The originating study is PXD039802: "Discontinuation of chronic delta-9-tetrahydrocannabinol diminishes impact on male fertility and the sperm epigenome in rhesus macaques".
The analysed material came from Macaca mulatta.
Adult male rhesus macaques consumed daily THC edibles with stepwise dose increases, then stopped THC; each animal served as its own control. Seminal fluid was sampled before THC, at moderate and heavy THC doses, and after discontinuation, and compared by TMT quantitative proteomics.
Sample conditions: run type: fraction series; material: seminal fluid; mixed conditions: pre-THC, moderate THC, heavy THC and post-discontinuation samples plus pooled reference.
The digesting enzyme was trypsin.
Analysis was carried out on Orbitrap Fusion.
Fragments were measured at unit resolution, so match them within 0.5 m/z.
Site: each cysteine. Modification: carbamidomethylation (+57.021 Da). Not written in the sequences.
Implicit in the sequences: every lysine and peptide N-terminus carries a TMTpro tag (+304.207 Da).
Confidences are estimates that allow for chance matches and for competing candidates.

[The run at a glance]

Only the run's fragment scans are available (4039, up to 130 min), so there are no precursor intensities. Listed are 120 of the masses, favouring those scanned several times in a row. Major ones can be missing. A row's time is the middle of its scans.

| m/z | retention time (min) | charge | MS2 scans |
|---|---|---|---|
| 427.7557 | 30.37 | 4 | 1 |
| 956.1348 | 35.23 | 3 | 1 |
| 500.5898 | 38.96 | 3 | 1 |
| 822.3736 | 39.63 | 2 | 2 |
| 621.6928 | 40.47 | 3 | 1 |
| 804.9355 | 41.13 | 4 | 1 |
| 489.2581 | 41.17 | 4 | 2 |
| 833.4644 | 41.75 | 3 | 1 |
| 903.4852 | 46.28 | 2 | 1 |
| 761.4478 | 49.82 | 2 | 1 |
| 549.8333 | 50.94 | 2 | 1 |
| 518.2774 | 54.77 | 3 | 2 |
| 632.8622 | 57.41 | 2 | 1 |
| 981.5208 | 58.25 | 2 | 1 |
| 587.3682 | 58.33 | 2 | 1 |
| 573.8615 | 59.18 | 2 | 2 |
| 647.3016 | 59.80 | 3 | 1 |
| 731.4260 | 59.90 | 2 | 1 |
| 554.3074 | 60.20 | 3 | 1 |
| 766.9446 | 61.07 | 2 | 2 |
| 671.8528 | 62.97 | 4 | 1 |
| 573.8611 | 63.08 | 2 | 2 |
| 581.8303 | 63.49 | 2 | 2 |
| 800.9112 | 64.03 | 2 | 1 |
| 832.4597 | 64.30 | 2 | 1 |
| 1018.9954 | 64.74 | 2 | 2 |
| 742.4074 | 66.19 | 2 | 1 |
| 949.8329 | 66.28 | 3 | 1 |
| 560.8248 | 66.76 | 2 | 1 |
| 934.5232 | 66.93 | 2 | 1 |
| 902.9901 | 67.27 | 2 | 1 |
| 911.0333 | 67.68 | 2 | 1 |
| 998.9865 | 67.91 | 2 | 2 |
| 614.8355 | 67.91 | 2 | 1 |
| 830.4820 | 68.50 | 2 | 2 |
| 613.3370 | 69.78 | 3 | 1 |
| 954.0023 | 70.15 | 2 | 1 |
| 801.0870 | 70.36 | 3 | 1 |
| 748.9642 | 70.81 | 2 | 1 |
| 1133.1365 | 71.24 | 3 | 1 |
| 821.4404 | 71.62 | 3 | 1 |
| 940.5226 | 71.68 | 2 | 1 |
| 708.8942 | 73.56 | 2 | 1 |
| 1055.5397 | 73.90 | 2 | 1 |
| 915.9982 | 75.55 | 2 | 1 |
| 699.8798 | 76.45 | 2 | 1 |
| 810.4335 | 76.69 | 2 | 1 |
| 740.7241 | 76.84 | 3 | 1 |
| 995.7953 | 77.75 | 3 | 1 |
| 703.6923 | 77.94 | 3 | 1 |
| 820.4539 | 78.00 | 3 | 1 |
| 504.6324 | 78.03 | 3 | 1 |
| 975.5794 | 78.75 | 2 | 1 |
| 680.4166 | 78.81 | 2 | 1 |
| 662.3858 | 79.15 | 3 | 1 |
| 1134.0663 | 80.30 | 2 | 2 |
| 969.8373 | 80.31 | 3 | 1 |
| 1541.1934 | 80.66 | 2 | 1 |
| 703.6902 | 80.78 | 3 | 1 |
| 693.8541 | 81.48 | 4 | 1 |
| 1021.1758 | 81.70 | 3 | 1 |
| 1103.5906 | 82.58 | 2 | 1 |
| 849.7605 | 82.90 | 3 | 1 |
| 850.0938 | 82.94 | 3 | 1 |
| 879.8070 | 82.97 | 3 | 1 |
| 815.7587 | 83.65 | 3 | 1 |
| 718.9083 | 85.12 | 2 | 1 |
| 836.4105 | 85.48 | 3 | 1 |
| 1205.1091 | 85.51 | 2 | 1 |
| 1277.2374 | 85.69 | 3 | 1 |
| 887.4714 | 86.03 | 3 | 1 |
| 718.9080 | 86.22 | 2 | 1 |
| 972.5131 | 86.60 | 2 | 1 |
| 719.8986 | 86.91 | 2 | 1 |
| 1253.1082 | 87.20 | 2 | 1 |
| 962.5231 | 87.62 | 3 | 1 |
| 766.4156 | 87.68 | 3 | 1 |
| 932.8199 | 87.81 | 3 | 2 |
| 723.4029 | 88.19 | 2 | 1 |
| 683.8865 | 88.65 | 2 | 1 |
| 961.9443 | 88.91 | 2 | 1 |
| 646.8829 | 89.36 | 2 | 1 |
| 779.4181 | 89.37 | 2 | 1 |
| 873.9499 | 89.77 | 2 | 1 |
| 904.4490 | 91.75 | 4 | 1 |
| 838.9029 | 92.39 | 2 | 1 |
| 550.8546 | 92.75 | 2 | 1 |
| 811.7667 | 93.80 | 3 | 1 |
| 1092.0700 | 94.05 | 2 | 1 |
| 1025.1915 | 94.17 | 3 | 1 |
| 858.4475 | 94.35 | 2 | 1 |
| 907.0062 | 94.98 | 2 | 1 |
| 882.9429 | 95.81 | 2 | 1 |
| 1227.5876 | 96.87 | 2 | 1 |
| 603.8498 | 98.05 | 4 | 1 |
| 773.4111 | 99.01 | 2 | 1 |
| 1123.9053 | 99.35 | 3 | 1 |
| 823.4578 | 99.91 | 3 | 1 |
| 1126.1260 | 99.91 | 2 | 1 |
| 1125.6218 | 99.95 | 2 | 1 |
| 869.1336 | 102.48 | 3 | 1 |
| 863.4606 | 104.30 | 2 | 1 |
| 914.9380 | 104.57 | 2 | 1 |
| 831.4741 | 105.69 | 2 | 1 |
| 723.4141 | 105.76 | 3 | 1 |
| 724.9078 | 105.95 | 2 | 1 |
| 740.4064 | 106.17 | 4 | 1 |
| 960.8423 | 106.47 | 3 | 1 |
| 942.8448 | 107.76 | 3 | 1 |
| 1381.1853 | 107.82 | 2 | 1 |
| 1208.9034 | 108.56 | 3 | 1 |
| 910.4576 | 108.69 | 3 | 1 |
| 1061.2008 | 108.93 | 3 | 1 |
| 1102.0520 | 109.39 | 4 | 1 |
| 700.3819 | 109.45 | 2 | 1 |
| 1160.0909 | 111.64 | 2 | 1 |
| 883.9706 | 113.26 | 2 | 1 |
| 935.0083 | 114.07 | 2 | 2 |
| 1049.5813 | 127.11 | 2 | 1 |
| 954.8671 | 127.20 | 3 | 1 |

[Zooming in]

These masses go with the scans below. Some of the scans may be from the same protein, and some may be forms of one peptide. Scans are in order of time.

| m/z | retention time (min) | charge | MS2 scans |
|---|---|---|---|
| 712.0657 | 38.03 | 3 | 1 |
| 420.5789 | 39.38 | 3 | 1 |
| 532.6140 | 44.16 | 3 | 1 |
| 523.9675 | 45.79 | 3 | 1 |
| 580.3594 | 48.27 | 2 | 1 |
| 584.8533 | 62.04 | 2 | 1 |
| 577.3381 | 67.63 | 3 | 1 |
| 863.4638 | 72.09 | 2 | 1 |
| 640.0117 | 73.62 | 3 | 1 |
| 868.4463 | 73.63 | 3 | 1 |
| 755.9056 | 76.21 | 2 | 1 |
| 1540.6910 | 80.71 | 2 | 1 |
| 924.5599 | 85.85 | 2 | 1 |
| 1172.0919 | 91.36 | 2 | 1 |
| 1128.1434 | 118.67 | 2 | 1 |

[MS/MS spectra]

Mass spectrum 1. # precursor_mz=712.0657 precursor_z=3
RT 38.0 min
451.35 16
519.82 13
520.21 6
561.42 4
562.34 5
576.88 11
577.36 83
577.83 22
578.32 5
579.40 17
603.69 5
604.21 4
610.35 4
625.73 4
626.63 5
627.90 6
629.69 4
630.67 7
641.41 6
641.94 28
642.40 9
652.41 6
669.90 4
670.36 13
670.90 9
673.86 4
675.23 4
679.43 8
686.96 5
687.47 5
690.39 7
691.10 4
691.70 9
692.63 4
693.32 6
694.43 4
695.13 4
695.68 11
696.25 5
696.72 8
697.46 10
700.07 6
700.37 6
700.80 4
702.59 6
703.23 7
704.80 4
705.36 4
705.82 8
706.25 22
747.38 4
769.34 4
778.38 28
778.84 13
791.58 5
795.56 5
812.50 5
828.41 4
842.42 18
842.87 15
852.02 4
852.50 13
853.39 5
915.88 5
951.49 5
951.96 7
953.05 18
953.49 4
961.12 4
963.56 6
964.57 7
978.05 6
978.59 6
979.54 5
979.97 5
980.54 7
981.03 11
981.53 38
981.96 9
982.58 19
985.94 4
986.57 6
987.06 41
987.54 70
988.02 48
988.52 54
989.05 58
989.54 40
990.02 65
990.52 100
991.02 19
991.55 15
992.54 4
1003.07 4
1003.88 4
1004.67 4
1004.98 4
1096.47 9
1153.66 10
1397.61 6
Candidates:
1. KATEDEGSEQK 99%
Protein: Antithrombin-III (SERPINC1, A0N066)
Matched peaks: y1 451.35, b4 2+ 519.82, b5 2+ 577.36, y2 579.40, b6 2+ 641.94, b7 2+ 670.36, p-H2O 3+ 706.25, b9 2+ 778.84, b2-NH3 791.58, y4 795.56, b10 2+ 842.42, y5 852.50, y5 iso1 853.39, y6 981.53, y7 1096.47, b5 1153.66, y10 1397.61

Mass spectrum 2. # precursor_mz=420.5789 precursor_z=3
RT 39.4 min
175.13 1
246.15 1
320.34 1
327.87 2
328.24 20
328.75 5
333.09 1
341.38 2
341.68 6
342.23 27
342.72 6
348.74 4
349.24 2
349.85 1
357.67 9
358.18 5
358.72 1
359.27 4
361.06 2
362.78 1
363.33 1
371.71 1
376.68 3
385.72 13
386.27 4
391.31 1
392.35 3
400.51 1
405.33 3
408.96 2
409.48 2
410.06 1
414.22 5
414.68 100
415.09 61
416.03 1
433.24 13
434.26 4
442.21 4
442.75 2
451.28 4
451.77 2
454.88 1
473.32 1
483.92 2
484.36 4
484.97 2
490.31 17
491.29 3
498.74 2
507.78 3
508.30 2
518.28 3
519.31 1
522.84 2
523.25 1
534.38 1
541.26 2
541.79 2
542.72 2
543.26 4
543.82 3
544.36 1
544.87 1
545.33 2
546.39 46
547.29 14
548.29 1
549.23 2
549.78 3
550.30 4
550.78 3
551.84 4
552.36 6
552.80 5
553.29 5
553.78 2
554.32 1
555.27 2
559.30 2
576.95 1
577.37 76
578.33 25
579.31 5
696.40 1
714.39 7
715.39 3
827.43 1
Candidates:
1. QIHSMIAR 99%
Protein: Semaphorin-3C (SEMA3C, F7HNG1)
Matched peaks: y3-NH3 or b3 2+ 342.23, y6 2+ 357.67, b4 2+ 385.72, y7 2+ 414.22, b1 433.24, b1 iso1 434.26, b5 2+ 451.28, y4 490.31, y4 iso1 491.29, b6 2+ 507.78, b2 546.39, b2 iso1 547.29, y5 577.37, y5 iso1 578.33, y6 714.39, y6 iso1 715.39

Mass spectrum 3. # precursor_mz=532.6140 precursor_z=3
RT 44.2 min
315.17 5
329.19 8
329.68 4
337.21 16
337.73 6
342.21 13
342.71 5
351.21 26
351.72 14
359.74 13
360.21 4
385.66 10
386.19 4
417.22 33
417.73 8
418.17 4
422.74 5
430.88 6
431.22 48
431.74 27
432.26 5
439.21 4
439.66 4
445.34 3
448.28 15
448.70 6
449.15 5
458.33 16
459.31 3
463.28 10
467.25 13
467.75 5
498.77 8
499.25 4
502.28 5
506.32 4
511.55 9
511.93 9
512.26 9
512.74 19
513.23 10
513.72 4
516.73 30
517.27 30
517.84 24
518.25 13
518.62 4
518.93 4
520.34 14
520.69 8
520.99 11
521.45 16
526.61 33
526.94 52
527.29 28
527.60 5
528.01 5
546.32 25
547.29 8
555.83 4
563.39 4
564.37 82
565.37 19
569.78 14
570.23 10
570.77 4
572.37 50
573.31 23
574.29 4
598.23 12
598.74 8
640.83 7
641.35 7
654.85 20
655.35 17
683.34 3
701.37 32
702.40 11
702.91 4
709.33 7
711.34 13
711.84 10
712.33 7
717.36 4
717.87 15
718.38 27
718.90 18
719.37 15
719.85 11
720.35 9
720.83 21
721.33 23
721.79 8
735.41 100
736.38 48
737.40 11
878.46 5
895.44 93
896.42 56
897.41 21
Candidates:
1. GTTHCYNGLLR 99%
Protein: CD177 molecule (CD177, F7H098)
Matched peaks: b4 2+ 351.21, b5 2+ 431.22, y7 2+ 448.28, y4 458.33, y4 iso1 459.31, b2 463.28, b6 2+ 512.74, y8 2+ 516.73, p-H2O 3+ 526.94, b3-H2O 546.32, b3-H2O iso1 547.29, b3 564.37, b3 iso1 565.37, b7 2+ 569.78, y5 572.37, y5 iso1 573.31, b8 2+ 598.23, b9 2+ 654.85, b4-H2O 683.34, b4 701.37, b4 iso1 702.40, b10 2+ 711.34, y6 735.41, y6 iso1 736.38, y7 895.44, y7 iso1 896.42

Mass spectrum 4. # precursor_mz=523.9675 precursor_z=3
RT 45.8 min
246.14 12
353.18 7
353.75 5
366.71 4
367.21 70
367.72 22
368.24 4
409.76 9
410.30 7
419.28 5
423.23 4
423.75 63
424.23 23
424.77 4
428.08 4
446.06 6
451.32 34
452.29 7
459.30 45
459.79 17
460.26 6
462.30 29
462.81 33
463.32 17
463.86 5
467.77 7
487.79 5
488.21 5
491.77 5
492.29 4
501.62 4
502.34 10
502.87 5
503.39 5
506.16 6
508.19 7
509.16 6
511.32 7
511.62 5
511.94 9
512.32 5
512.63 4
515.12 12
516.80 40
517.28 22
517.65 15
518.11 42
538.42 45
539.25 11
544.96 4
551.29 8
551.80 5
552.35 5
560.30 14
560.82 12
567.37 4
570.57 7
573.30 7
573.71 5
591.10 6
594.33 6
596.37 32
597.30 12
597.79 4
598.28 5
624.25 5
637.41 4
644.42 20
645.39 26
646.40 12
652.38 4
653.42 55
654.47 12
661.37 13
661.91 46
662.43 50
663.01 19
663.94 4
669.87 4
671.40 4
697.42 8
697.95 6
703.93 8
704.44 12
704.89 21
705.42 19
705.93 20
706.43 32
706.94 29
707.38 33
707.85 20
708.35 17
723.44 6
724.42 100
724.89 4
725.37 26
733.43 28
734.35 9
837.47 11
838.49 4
Candidates:
1. YQHLADSK 99%
Protein: Antithrombin-III (SERPINC1, A0N066)
Matched peaks: b3 2+ 367.21, y5 2+ 419.28, b4 2+ 423.75, y1 451.32, y1 iso1 452.29, b5 2+ 459.30, y6 2+ 487.79, b6 2+ 516.80, p-H2O 3+ 518.11, y2 538.42, y2 iso1 539.25, b7 2+ 560.30, b2 596.37, b2 iso1 597.30, y3 653.42, y3 iso1 654.47, a3 705.42, y4 724.42, b3 733.43, b3 iso1 734.35, y5 837.47, y5 iso1 838.49

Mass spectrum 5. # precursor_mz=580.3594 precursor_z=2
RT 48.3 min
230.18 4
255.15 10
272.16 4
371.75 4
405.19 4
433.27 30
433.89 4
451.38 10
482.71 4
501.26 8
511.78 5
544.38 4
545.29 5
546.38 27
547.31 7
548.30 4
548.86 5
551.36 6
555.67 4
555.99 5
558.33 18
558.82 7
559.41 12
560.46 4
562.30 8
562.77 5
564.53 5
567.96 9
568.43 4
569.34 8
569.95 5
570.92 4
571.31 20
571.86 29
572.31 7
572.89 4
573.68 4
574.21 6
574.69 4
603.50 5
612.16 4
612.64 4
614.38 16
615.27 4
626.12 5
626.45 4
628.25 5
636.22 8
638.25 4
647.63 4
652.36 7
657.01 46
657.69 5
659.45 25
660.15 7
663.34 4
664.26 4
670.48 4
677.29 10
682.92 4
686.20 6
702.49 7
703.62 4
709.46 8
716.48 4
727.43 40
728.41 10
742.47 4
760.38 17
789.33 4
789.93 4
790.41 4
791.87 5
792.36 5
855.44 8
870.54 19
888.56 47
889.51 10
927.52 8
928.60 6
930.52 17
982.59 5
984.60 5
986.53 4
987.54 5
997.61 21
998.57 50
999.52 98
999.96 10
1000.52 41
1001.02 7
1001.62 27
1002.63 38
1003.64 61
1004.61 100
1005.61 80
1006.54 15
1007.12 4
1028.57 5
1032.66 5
Candidates:
1. QLLTQPR 95%
Protein: UPAR/Ly6 domain-containing protein (EGK_10689, G7NM75)
Matched peaks: y2-NH3 255.15, y2 272.16, a1 405.19, b1 433.27, y4 501.26, b2 546.38, b2 iso1 547.31, p-H2O 2+ 571.31, y5 614.38, y5 iso1 615.27, b3 659.45, y6-H2O 709.46, y6 727.43, y6 iso1 728.41, b4-H2O 742.47, b4 760.38, b5-H2O 870.54, b5 888.56, b5 iso1 889.51

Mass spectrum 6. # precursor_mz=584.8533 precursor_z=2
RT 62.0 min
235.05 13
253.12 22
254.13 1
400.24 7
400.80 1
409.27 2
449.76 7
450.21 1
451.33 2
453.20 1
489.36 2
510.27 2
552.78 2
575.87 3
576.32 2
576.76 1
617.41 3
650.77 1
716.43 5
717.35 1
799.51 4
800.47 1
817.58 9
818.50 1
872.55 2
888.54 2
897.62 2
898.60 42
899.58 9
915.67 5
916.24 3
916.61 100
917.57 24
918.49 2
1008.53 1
Candidates:
1. ALQVTVPH 99%
Protein: BPI fold containing family B member 2 (BPIFB2, A0A5F7Z812)
Matched peaks: y2-H2O 235.05, y2 253.12, b2 489.36, p-H2O 2+ 575.87, b3 617.41, b4 716.43, b4 iso1 717.35, b5-H2O 799.51, b5 817.58, b5 iso1 818.50, b6-H2O 898.60, b6 916.61, b6 iso1 917.57

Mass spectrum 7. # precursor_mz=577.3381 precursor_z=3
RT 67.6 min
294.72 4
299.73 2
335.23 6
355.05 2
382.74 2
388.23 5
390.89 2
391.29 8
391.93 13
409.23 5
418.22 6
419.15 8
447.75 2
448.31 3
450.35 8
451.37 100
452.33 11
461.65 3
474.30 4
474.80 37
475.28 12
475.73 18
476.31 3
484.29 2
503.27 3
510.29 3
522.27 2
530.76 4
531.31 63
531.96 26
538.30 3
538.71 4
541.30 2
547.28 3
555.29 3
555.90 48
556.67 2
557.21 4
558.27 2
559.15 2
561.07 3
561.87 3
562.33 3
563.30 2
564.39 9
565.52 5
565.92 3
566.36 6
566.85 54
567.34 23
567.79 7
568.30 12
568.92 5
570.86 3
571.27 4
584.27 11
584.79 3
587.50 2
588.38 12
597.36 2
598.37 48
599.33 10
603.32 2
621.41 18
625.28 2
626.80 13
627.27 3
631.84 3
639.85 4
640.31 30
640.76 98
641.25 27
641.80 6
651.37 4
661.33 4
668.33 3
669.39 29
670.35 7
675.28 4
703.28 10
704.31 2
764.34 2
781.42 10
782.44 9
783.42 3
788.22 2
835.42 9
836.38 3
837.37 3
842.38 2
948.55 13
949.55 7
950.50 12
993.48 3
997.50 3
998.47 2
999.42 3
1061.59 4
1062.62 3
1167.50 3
Candidates:
1. AGTETAILAM[Oxidation]K 99%
Protein: UPAR/Ly6 domain-containing protein (EGK_10689, G7NM75)
Matched peaks: y4 2+ 391.93, y1 451.37, y1 iso1 452.33, b7 2+ 474.80, b8 2+ 531.31, b9 2+ 566.85, y2 598.37, y2 iso1 599.33, b10 2+ 640.76, y3 669.39, y3 iso1 670.35, b6 835.42, b6 iso1 836.38, b7 948.55, b7 iso1 949.55, b8 1061.59, b8 iso1 1062.62

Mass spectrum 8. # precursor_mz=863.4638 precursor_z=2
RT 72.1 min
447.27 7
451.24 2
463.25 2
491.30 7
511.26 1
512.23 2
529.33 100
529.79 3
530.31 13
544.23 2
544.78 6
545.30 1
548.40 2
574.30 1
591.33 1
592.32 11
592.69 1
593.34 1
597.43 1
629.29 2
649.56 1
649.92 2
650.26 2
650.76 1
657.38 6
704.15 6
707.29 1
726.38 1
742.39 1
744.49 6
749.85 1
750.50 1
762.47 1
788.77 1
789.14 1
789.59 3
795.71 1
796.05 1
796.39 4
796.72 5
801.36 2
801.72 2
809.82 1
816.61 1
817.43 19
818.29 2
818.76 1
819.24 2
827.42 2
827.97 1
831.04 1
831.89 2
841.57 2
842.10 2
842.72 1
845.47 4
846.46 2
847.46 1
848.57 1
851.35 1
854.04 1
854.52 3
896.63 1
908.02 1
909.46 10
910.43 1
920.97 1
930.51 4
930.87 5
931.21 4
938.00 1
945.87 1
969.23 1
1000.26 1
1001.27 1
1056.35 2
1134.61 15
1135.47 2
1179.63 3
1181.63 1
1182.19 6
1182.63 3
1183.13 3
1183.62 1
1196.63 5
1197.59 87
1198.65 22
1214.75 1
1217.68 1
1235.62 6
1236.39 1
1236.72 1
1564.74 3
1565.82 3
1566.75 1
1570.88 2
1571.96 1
Candidates:
1. WTPQPPADPGSLR 60%
Protein: CD177 molecule (CD177, F7H098), if the peptide is right
Matched peaks: b1 491.30, y5-NH3 512.23, y5 529.33, b2 592.32, a4 789.59, b4 817.43, b4 iso1 818.29, p-H2O 2+ 854.52, y9 909.46, y9 iso1 910.43, y11 1134.61, y11 iso1 1135.47, b8-H2O 1179.63, b8 1197.59, b8 iso1 1198.65, y12 1235.62

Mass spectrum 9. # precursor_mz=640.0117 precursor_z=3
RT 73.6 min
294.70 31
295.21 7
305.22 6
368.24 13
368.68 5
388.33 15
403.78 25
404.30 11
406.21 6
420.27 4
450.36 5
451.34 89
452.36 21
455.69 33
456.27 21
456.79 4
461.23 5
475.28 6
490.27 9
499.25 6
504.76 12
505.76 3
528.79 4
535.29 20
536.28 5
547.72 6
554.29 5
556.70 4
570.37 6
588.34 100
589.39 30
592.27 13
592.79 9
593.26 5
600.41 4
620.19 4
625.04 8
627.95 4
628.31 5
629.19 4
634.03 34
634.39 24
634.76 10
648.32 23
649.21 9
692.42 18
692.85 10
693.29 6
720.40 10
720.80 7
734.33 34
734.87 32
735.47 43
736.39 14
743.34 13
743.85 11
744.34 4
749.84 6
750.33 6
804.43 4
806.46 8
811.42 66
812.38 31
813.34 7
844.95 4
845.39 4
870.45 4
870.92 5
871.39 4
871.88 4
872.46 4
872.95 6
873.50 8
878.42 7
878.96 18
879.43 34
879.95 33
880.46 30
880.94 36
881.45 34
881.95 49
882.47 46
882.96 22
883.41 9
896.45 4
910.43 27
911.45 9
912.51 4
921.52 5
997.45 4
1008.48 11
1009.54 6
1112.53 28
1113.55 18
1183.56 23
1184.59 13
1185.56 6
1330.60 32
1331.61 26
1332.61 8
Candidates:
1. DDLYVSDAFHK 99%
Protein: Antithrombin-III (SERPINC1, A0N066)
Matched peaks: y2 2+ 294.70, y3 2+ 368.24, y4 2+ 403.78, b1 420.27, y1 451.34, y1 iso1 452.36, b5 2+ 455.69, y5 2+ 461.23, b6-H2O 2+ 490.27, b6 2+ 499.25, y6 2+ 504.76, b2 535.29, b2 iso1 536.28, b7-H2O 2+ 547.72, y7 2+ 554.29, y2-H2O 570.37, y2 588.34, y2 iso1 589.39, b8 2+ 592.27, p-H2O 3+ 634.03, b3 648.32, b3 iso1 649.21, y9 2+ 692.42, b10 2+ 734.33, y3 735.47, y3 iso1 736.39, y10 2+ 749.84, y4 806.46, b4 811.42, b4 iso1 812.38, b5 910.43, b5 iso1 911.45, y5 921.52, b6 997.45, y6 1008.48, y6 iso1 1009.54, b7 1112.53, b7 iso1 1113.55, b8 1183.56, b8 iso1 1184.59, b9 1330.60, b9 iso1 1331.61

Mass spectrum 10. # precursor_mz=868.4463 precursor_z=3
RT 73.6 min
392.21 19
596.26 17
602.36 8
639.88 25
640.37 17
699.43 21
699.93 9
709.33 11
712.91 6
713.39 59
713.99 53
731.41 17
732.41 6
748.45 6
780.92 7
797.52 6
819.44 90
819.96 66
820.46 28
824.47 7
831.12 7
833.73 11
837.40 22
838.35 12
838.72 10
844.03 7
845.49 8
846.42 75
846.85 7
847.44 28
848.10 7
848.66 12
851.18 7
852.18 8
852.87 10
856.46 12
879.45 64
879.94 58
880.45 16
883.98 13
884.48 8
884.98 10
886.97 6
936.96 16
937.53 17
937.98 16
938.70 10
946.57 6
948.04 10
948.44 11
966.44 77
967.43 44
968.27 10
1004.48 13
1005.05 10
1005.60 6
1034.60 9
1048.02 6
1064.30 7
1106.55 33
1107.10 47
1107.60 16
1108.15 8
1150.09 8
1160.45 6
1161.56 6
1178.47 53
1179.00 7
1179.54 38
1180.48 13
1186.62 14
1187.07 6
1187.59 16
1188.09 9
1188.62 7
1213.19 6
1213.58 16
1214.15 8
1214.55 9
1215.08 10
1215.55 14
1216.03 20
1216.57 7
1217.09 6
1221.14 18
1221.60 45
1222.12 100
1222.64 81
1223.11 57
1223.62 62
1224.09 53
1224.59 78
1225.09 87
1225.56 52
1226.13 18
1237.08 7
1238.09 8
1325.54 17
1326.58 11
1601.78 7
Candidates:
1. SPLEDKFPDEQLSSSCR 99%
Protein: Dipeptidase (EGK_12917, A0A8J8XBJ6)
Matched peaks: b1 392.21, y5 596.26, b3 602.36, b6 2+ 639.88, y6 709.33, b7 2+ or b4-H2O 713.39, b4 731.41, b4 iso1 732.41, b9 2+ 819.44, y7 837.40, y7 iso1 838.35, b5 846.42, y12 2+ 879.45, b10 2+ 883.98, y13 2+ 936.96, b11 2+ 948.04, y8 966.44, y8 iso1 967.43, b12 2+ 1004.48, b13 2+ 1048.02, y16 2+ 1106.55, y10-H2O 1160.45, y10 1178.47, b16 2+ 1215.55, y11 1325.54, y11 iso1 1326.58

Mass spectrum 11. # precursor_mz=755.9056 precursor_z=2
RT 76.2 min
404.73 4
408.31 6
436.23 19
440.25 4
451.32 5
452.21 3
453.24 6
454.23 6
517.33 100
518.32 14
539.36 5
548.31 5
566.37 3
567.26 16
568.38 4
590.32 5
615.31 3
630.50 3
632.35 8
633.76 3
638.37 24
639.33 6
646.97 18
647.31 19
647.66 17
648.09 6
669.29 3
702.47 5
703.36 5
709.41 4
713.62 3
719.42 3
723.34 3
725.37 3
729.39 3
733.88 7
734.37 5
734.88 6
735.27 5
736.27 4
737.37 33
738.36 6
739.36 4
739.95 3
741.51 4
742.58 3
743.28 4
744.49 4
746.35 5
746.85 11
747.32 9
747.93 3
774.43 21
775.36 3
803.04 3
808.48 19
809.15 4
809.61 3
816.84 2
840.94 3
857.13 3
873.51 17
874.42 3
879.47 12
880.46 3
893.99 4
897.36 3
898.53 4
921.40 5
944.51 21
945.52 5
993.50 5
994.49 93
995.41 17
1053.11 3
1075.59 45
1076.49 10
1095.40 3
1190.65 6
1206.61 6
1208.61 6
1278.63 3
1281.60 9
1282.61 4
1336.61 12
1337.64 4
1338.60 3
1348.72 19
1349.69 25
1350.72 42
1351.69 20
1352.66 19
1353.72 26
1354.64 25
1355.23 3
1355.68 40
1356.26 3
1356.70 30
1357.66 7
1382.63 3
Candidates:
1. MMAVAADTLQR 99%
Protein: Carnosine dipeptidase 1 (CNDP1, A0A1D5RC16)
Matched peaks: a1 408.31, b1 436.23, y4 517.33, y4 iso1 518.32, a2 539.36, b2 567.26, b2 iso1 568.38, y5-NH3 615.31, y5 632.35, b3 638.37, b3 iso1 639.33, a4 709.41, b4-H2O 719.42, b4 737.37, b4 iso1 738.36, p-H2O 2+ 746.85, y7 774.43, y7 iso1 775.36, b5 808.48, y8 873.51, y8 iso1 874.42, b6 879.47, b6 iso1 880.46, y9 944.51, y9 iso1 945.52, b7 994.49, b7 iso1 995.41, y10 1075.59, y10 iso1 1076.49, b9-H2O 1190.65, b9 1208.61, b10 1336.61, b10 iso1 1337.64

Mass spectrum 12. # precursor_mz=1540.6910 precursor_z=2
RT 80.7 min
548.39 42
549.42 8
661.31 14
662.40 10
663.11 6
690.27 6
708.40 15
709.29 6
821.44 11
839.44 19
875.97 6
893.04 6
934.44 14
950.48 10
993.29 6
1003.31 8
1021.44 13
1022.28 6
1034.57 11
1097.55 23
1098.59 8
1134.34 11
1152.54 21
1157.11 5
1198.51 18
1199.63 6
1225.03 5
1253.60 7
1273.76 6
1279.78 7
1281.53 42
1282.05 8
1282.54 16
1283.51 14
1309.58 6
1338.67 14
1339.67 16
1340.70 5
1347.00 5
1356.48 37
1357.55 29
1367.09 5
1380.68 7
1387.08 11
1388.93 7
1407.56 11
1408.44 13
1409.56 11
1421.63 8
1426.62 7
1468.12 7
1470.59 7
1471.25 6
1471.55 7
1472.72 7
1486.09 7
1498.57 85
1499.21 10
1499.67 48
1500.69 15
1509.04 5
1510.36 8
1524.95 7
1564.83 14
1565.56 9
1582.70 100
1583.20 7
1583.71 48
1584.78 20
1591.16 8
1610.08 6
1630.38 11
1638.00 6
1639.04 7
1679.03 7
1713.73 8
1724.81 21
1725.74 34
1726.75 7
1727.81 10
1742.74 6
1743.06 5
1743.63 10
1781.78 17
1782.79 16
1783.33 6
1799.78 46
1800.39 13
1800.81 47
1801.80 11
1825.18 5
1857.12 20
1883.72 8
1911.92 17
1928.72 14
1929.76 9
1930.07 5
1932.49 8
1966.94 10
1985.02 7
Candidates:
1. CPVCLSMEGCPEGTTEEMCPK 99%
Protein: CD177 molecule (CD177, F7H098)
Matched peaks: y2 548.39, y2 iso1 549.42, b3 661.31, y3 708.40, y3 iso1 709.29, b4 or y4-H2O 821.44, y4 839.44, b5 934.44, y5-H2O 950.48, b6 1021.44, b6 iso1 1022.28, y6 1097.55, y6 iso1 1098.59, b7 1152.54, y7 1198.51, y7 iso1 1199.63, a8 1253.60, b8 1281.53, b9 or y9-H2O 1338.67, y9-NH3 1339.67, y9-NH3 iso1 1340.70, y9 1356.48, y9 iso1 1357.55, a10 1470.59, b10 1498.57, y11 1582.70, b12 1724.81, y12-NH3 1725.74, y12-NH3 iso1 1726.75, y12 1742.74, b13 1781.78, y13 1799.78, y14 1928.72, y14 iso1 1929.76

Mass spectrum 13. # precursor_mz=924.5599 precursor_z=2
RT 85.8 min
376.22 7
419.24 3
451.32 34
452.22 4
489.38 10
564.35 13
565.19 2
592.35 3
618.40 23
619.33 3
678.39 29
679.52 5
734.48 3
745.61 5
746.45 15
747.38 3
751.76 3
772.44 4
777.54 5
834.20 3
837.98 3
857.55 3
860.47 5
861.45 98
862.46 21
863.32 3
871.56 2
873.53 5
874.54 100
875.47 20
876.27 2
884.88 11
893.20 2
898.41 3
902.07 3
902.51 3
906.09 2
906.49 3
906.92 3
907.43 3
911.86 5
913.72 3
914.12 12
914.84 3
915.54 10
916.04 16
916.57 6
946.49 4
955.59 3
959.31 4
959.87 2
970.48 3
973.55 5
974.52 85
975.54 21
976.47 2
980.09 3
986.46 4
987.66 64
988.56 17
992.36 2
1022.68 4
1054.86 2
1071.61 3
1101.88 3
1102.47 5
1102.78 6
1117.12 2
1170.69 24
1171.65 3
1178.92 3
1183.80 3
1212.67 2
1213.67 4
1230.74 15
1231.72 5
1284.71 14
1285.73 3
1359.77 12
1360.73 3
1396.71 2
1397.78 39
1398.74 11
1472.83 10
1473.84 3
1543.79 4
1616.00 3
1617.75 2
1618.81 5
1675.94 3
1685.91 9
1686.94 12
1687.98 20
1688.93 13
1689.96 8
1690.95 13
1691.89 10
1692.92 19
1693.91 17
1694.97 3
Candidates:
1. ALEQDLPVNIK 99%
Protein: Carnosine dipeptidase 1 (CNDP1, A0A1D5RC16)
Matched peaks: b1 376.22, y1 451.32, y1 iso1 452.22, b2 489.38, y2 564.35, y2 iso1 565.19, b3 618.40, b3 iso1 619.33, y3 678.39, y3 iso1 679.52, b4 746.45, b4 iso1 747.38, y4 777.54, y5-NH3 857.55, b5 861.45, b5 iso1 862.46, y5 874.54, y5 iso1 875.47, p-H2O 2+ 915.54, b6 974.52, b6 iso1 975.54, y6 987.66, y6 iso1 988.56, b7 1071.61, y7 1102.78, b8 1170.69, b8 iso1 1171.65, y8-H2O 1212.67, y8-NH3 1213.67, y8 1230.74, y8 iso1 1231.72, b9 1284.71, b9 iso1 1285.73, y9 1359.77, y9 iso1 1360.73, b10 1397.78, b10 iso1 1398.74, y10 1472.83, y10 iso1 1473.84

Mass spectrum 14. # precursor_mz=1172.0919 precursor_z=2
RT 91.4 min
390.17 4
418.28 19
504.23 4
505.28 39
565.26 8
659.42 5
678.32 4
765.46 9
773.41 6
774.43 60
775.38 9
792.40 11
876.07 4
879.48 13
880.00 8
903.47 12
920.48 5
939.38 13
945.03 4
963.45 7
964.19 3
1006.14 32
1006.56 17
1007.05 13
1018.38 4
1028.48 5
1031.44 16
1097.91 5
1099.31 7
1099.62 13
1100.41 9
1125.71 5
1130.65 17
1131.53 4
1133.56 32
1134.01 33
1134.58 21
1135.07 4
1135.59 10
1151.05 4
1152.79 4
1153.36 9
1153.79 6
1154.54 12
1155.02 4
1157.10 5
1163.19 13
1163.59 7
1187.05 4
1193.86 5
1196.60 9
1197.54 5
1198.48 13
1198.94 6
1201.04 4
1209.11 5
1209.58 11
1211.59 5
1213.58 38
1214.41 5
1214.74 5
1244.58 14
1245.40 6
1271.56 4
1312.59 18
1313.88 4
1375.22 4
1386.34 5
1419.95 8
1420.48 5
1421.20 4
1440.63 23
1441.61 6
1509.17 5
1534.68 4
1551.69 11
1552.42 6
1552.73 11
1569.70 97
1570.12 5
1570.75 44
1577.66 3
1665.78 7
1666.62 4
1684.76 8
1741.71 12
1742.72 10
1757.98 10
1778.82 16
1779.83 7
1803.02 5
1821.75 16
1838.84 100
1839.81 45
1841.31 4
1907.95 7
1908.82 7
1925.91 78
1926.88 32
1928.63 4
Candidates: none found

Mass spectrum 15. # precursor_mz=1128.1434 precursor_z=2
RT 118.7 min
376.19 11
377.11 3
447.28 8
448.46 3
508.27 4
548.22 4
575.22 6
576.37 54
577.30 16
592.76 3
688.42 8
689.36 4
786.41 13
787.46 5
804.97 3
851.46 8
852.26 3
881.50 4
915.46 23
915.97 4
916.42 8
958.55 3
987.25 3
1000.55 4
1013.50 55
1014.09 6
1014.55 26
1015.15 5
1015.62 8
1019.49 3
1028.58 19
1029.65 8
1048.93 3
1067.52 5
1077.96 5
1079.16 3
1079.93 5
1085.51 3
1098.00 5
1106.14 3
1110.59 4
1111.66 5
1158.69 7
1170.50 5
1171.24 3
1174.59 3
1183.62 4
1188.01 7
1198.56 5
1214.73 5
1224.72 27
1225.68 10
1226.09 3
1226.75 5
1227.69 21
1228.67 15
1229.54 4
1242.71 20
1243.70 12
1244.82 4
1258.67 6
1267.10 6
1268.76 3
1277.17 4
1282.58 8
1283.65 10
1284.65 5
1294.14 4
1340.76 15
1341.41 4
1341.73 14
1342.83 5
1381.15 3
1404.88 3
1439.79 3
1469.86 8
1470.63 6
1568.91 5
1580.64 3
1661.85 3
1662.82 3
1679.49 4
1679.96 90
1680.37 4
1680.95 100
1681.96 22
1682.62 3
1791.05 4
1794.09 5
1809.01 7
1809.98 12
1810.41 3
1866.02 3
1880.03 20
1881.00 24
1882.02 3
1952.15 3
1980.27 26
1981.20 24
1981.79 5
Candidates:
1. AAEPLELTLPVELLADTR 99%
Protein: BPI fold containing family B member 2 (BPIFB2, A0A5F7Z812)
Matched peaks: b1 376.19, b1 iso1 377.11, b2 447.28, b2 iso1 448.46, a3 548.22, y5 575.22, b3 576.37, b3 iso1 577.30, y6 688.42, y6 iso1 689.36, b5 786.41, b5 iso1 787.46, b6 915.46, a7 1000.55, y9 1013.50, b7 1028.58, b7 iso1 1029.65, b8-H2O 1111.66, a9 1214.73, b9-H2O 1224.72, b9-H2O iso1 1225.68, y11 1227.69, y11 iso1 1228.67, b9 1242.71, b9 iso1 1243.70, y12 1340.76, y13 1469.86, y15-H2O 1661.85, y15 1679.96, y16-H2O 1791.05, b14 1794.09, y16 1809.01, y17 1880.03, y17 iso1 1881.00, a16 1952.15, b16 1980.27, b16 iso1 1981.20

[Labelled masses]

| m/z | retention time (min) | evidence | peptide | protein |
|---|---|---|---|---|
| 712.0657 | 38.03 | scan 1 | KATEDEGSEQK | SERPINC1 |
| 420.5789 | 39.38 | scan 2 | QIHSMIAR | SEMA3C |
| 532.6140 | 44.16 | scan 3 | GTTHCYNGLLR | CD177 |
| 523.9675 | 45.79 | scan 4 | YQHLADSK | SERPINC1 |
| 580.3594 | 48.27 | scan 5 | QLLTQPR | UPAR/Ly6 domain-containing protein (G7NM75) |
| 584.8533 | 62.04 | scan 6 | ALQVTVPH | BPIFB2 |
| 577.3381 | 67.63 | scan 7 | AGTETAILAM[Oxidation]K | UPAR/Ly6 domain-containing protein (G7NM75) |
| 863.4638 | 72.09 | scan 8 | WTPQPPADPGSLR (uncertain) | CD177, if the peptide is right |
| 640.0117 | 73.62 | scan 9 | DDLYVSDAFHK | SERPINC1 |
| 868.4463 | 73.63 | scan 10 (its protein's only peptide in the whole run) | SPLEDKFPDEQLSSSCR | Dipeptidase (A0A8J8XBJ6) (rests on one peptide) |
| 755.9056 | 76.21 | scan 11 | MMAVAADTLQR | CNDP1 |
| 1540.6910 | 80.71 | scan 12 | CPVCLSMEGCPEGTTEEMCPK | CD177 |
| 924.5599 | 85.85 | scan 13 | ALEQDLPVNIK | CNDP1 |
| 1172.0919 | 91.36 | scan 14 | unassigned | - |
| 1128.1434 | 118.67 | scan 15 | AAEPLELTLPVELLADTR | BPIFB2 |

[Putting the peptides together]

- Scans 1, 4 and 9: 3 peptides of Antithrombin-III (SERPINC1, A0N066). These scans cover residues 61-71, 95-102 and 392-402 of its 464 residues.
- Scans 3 and 12: 2 peptides of CD177 molecule (CD177, F7H098). These scans cover residues 157-188 of its 424 residues. Scan 8 may belong here too.
- Scans 5 and 7: 2 peptides of UPAR/Ly6 domain-containing protein (EGK_10689, G7NM75). These scans cover residues 69-79 and 212-218 of its 258 residues.
- Scans 6 and 15: 2 peptides of BPI fold containing family B member 2 (BPIFB2, A0A5F7Z812). These scans cover residues 48-55 and 104-121 of its 458 residues.
- Scans 11 and 13: 2 peptides of Carnosine dipeptidase 1 (CNDP1, A0A1D5RC16). These scans cover residues 82-92 and 187-197 of its 512 residues.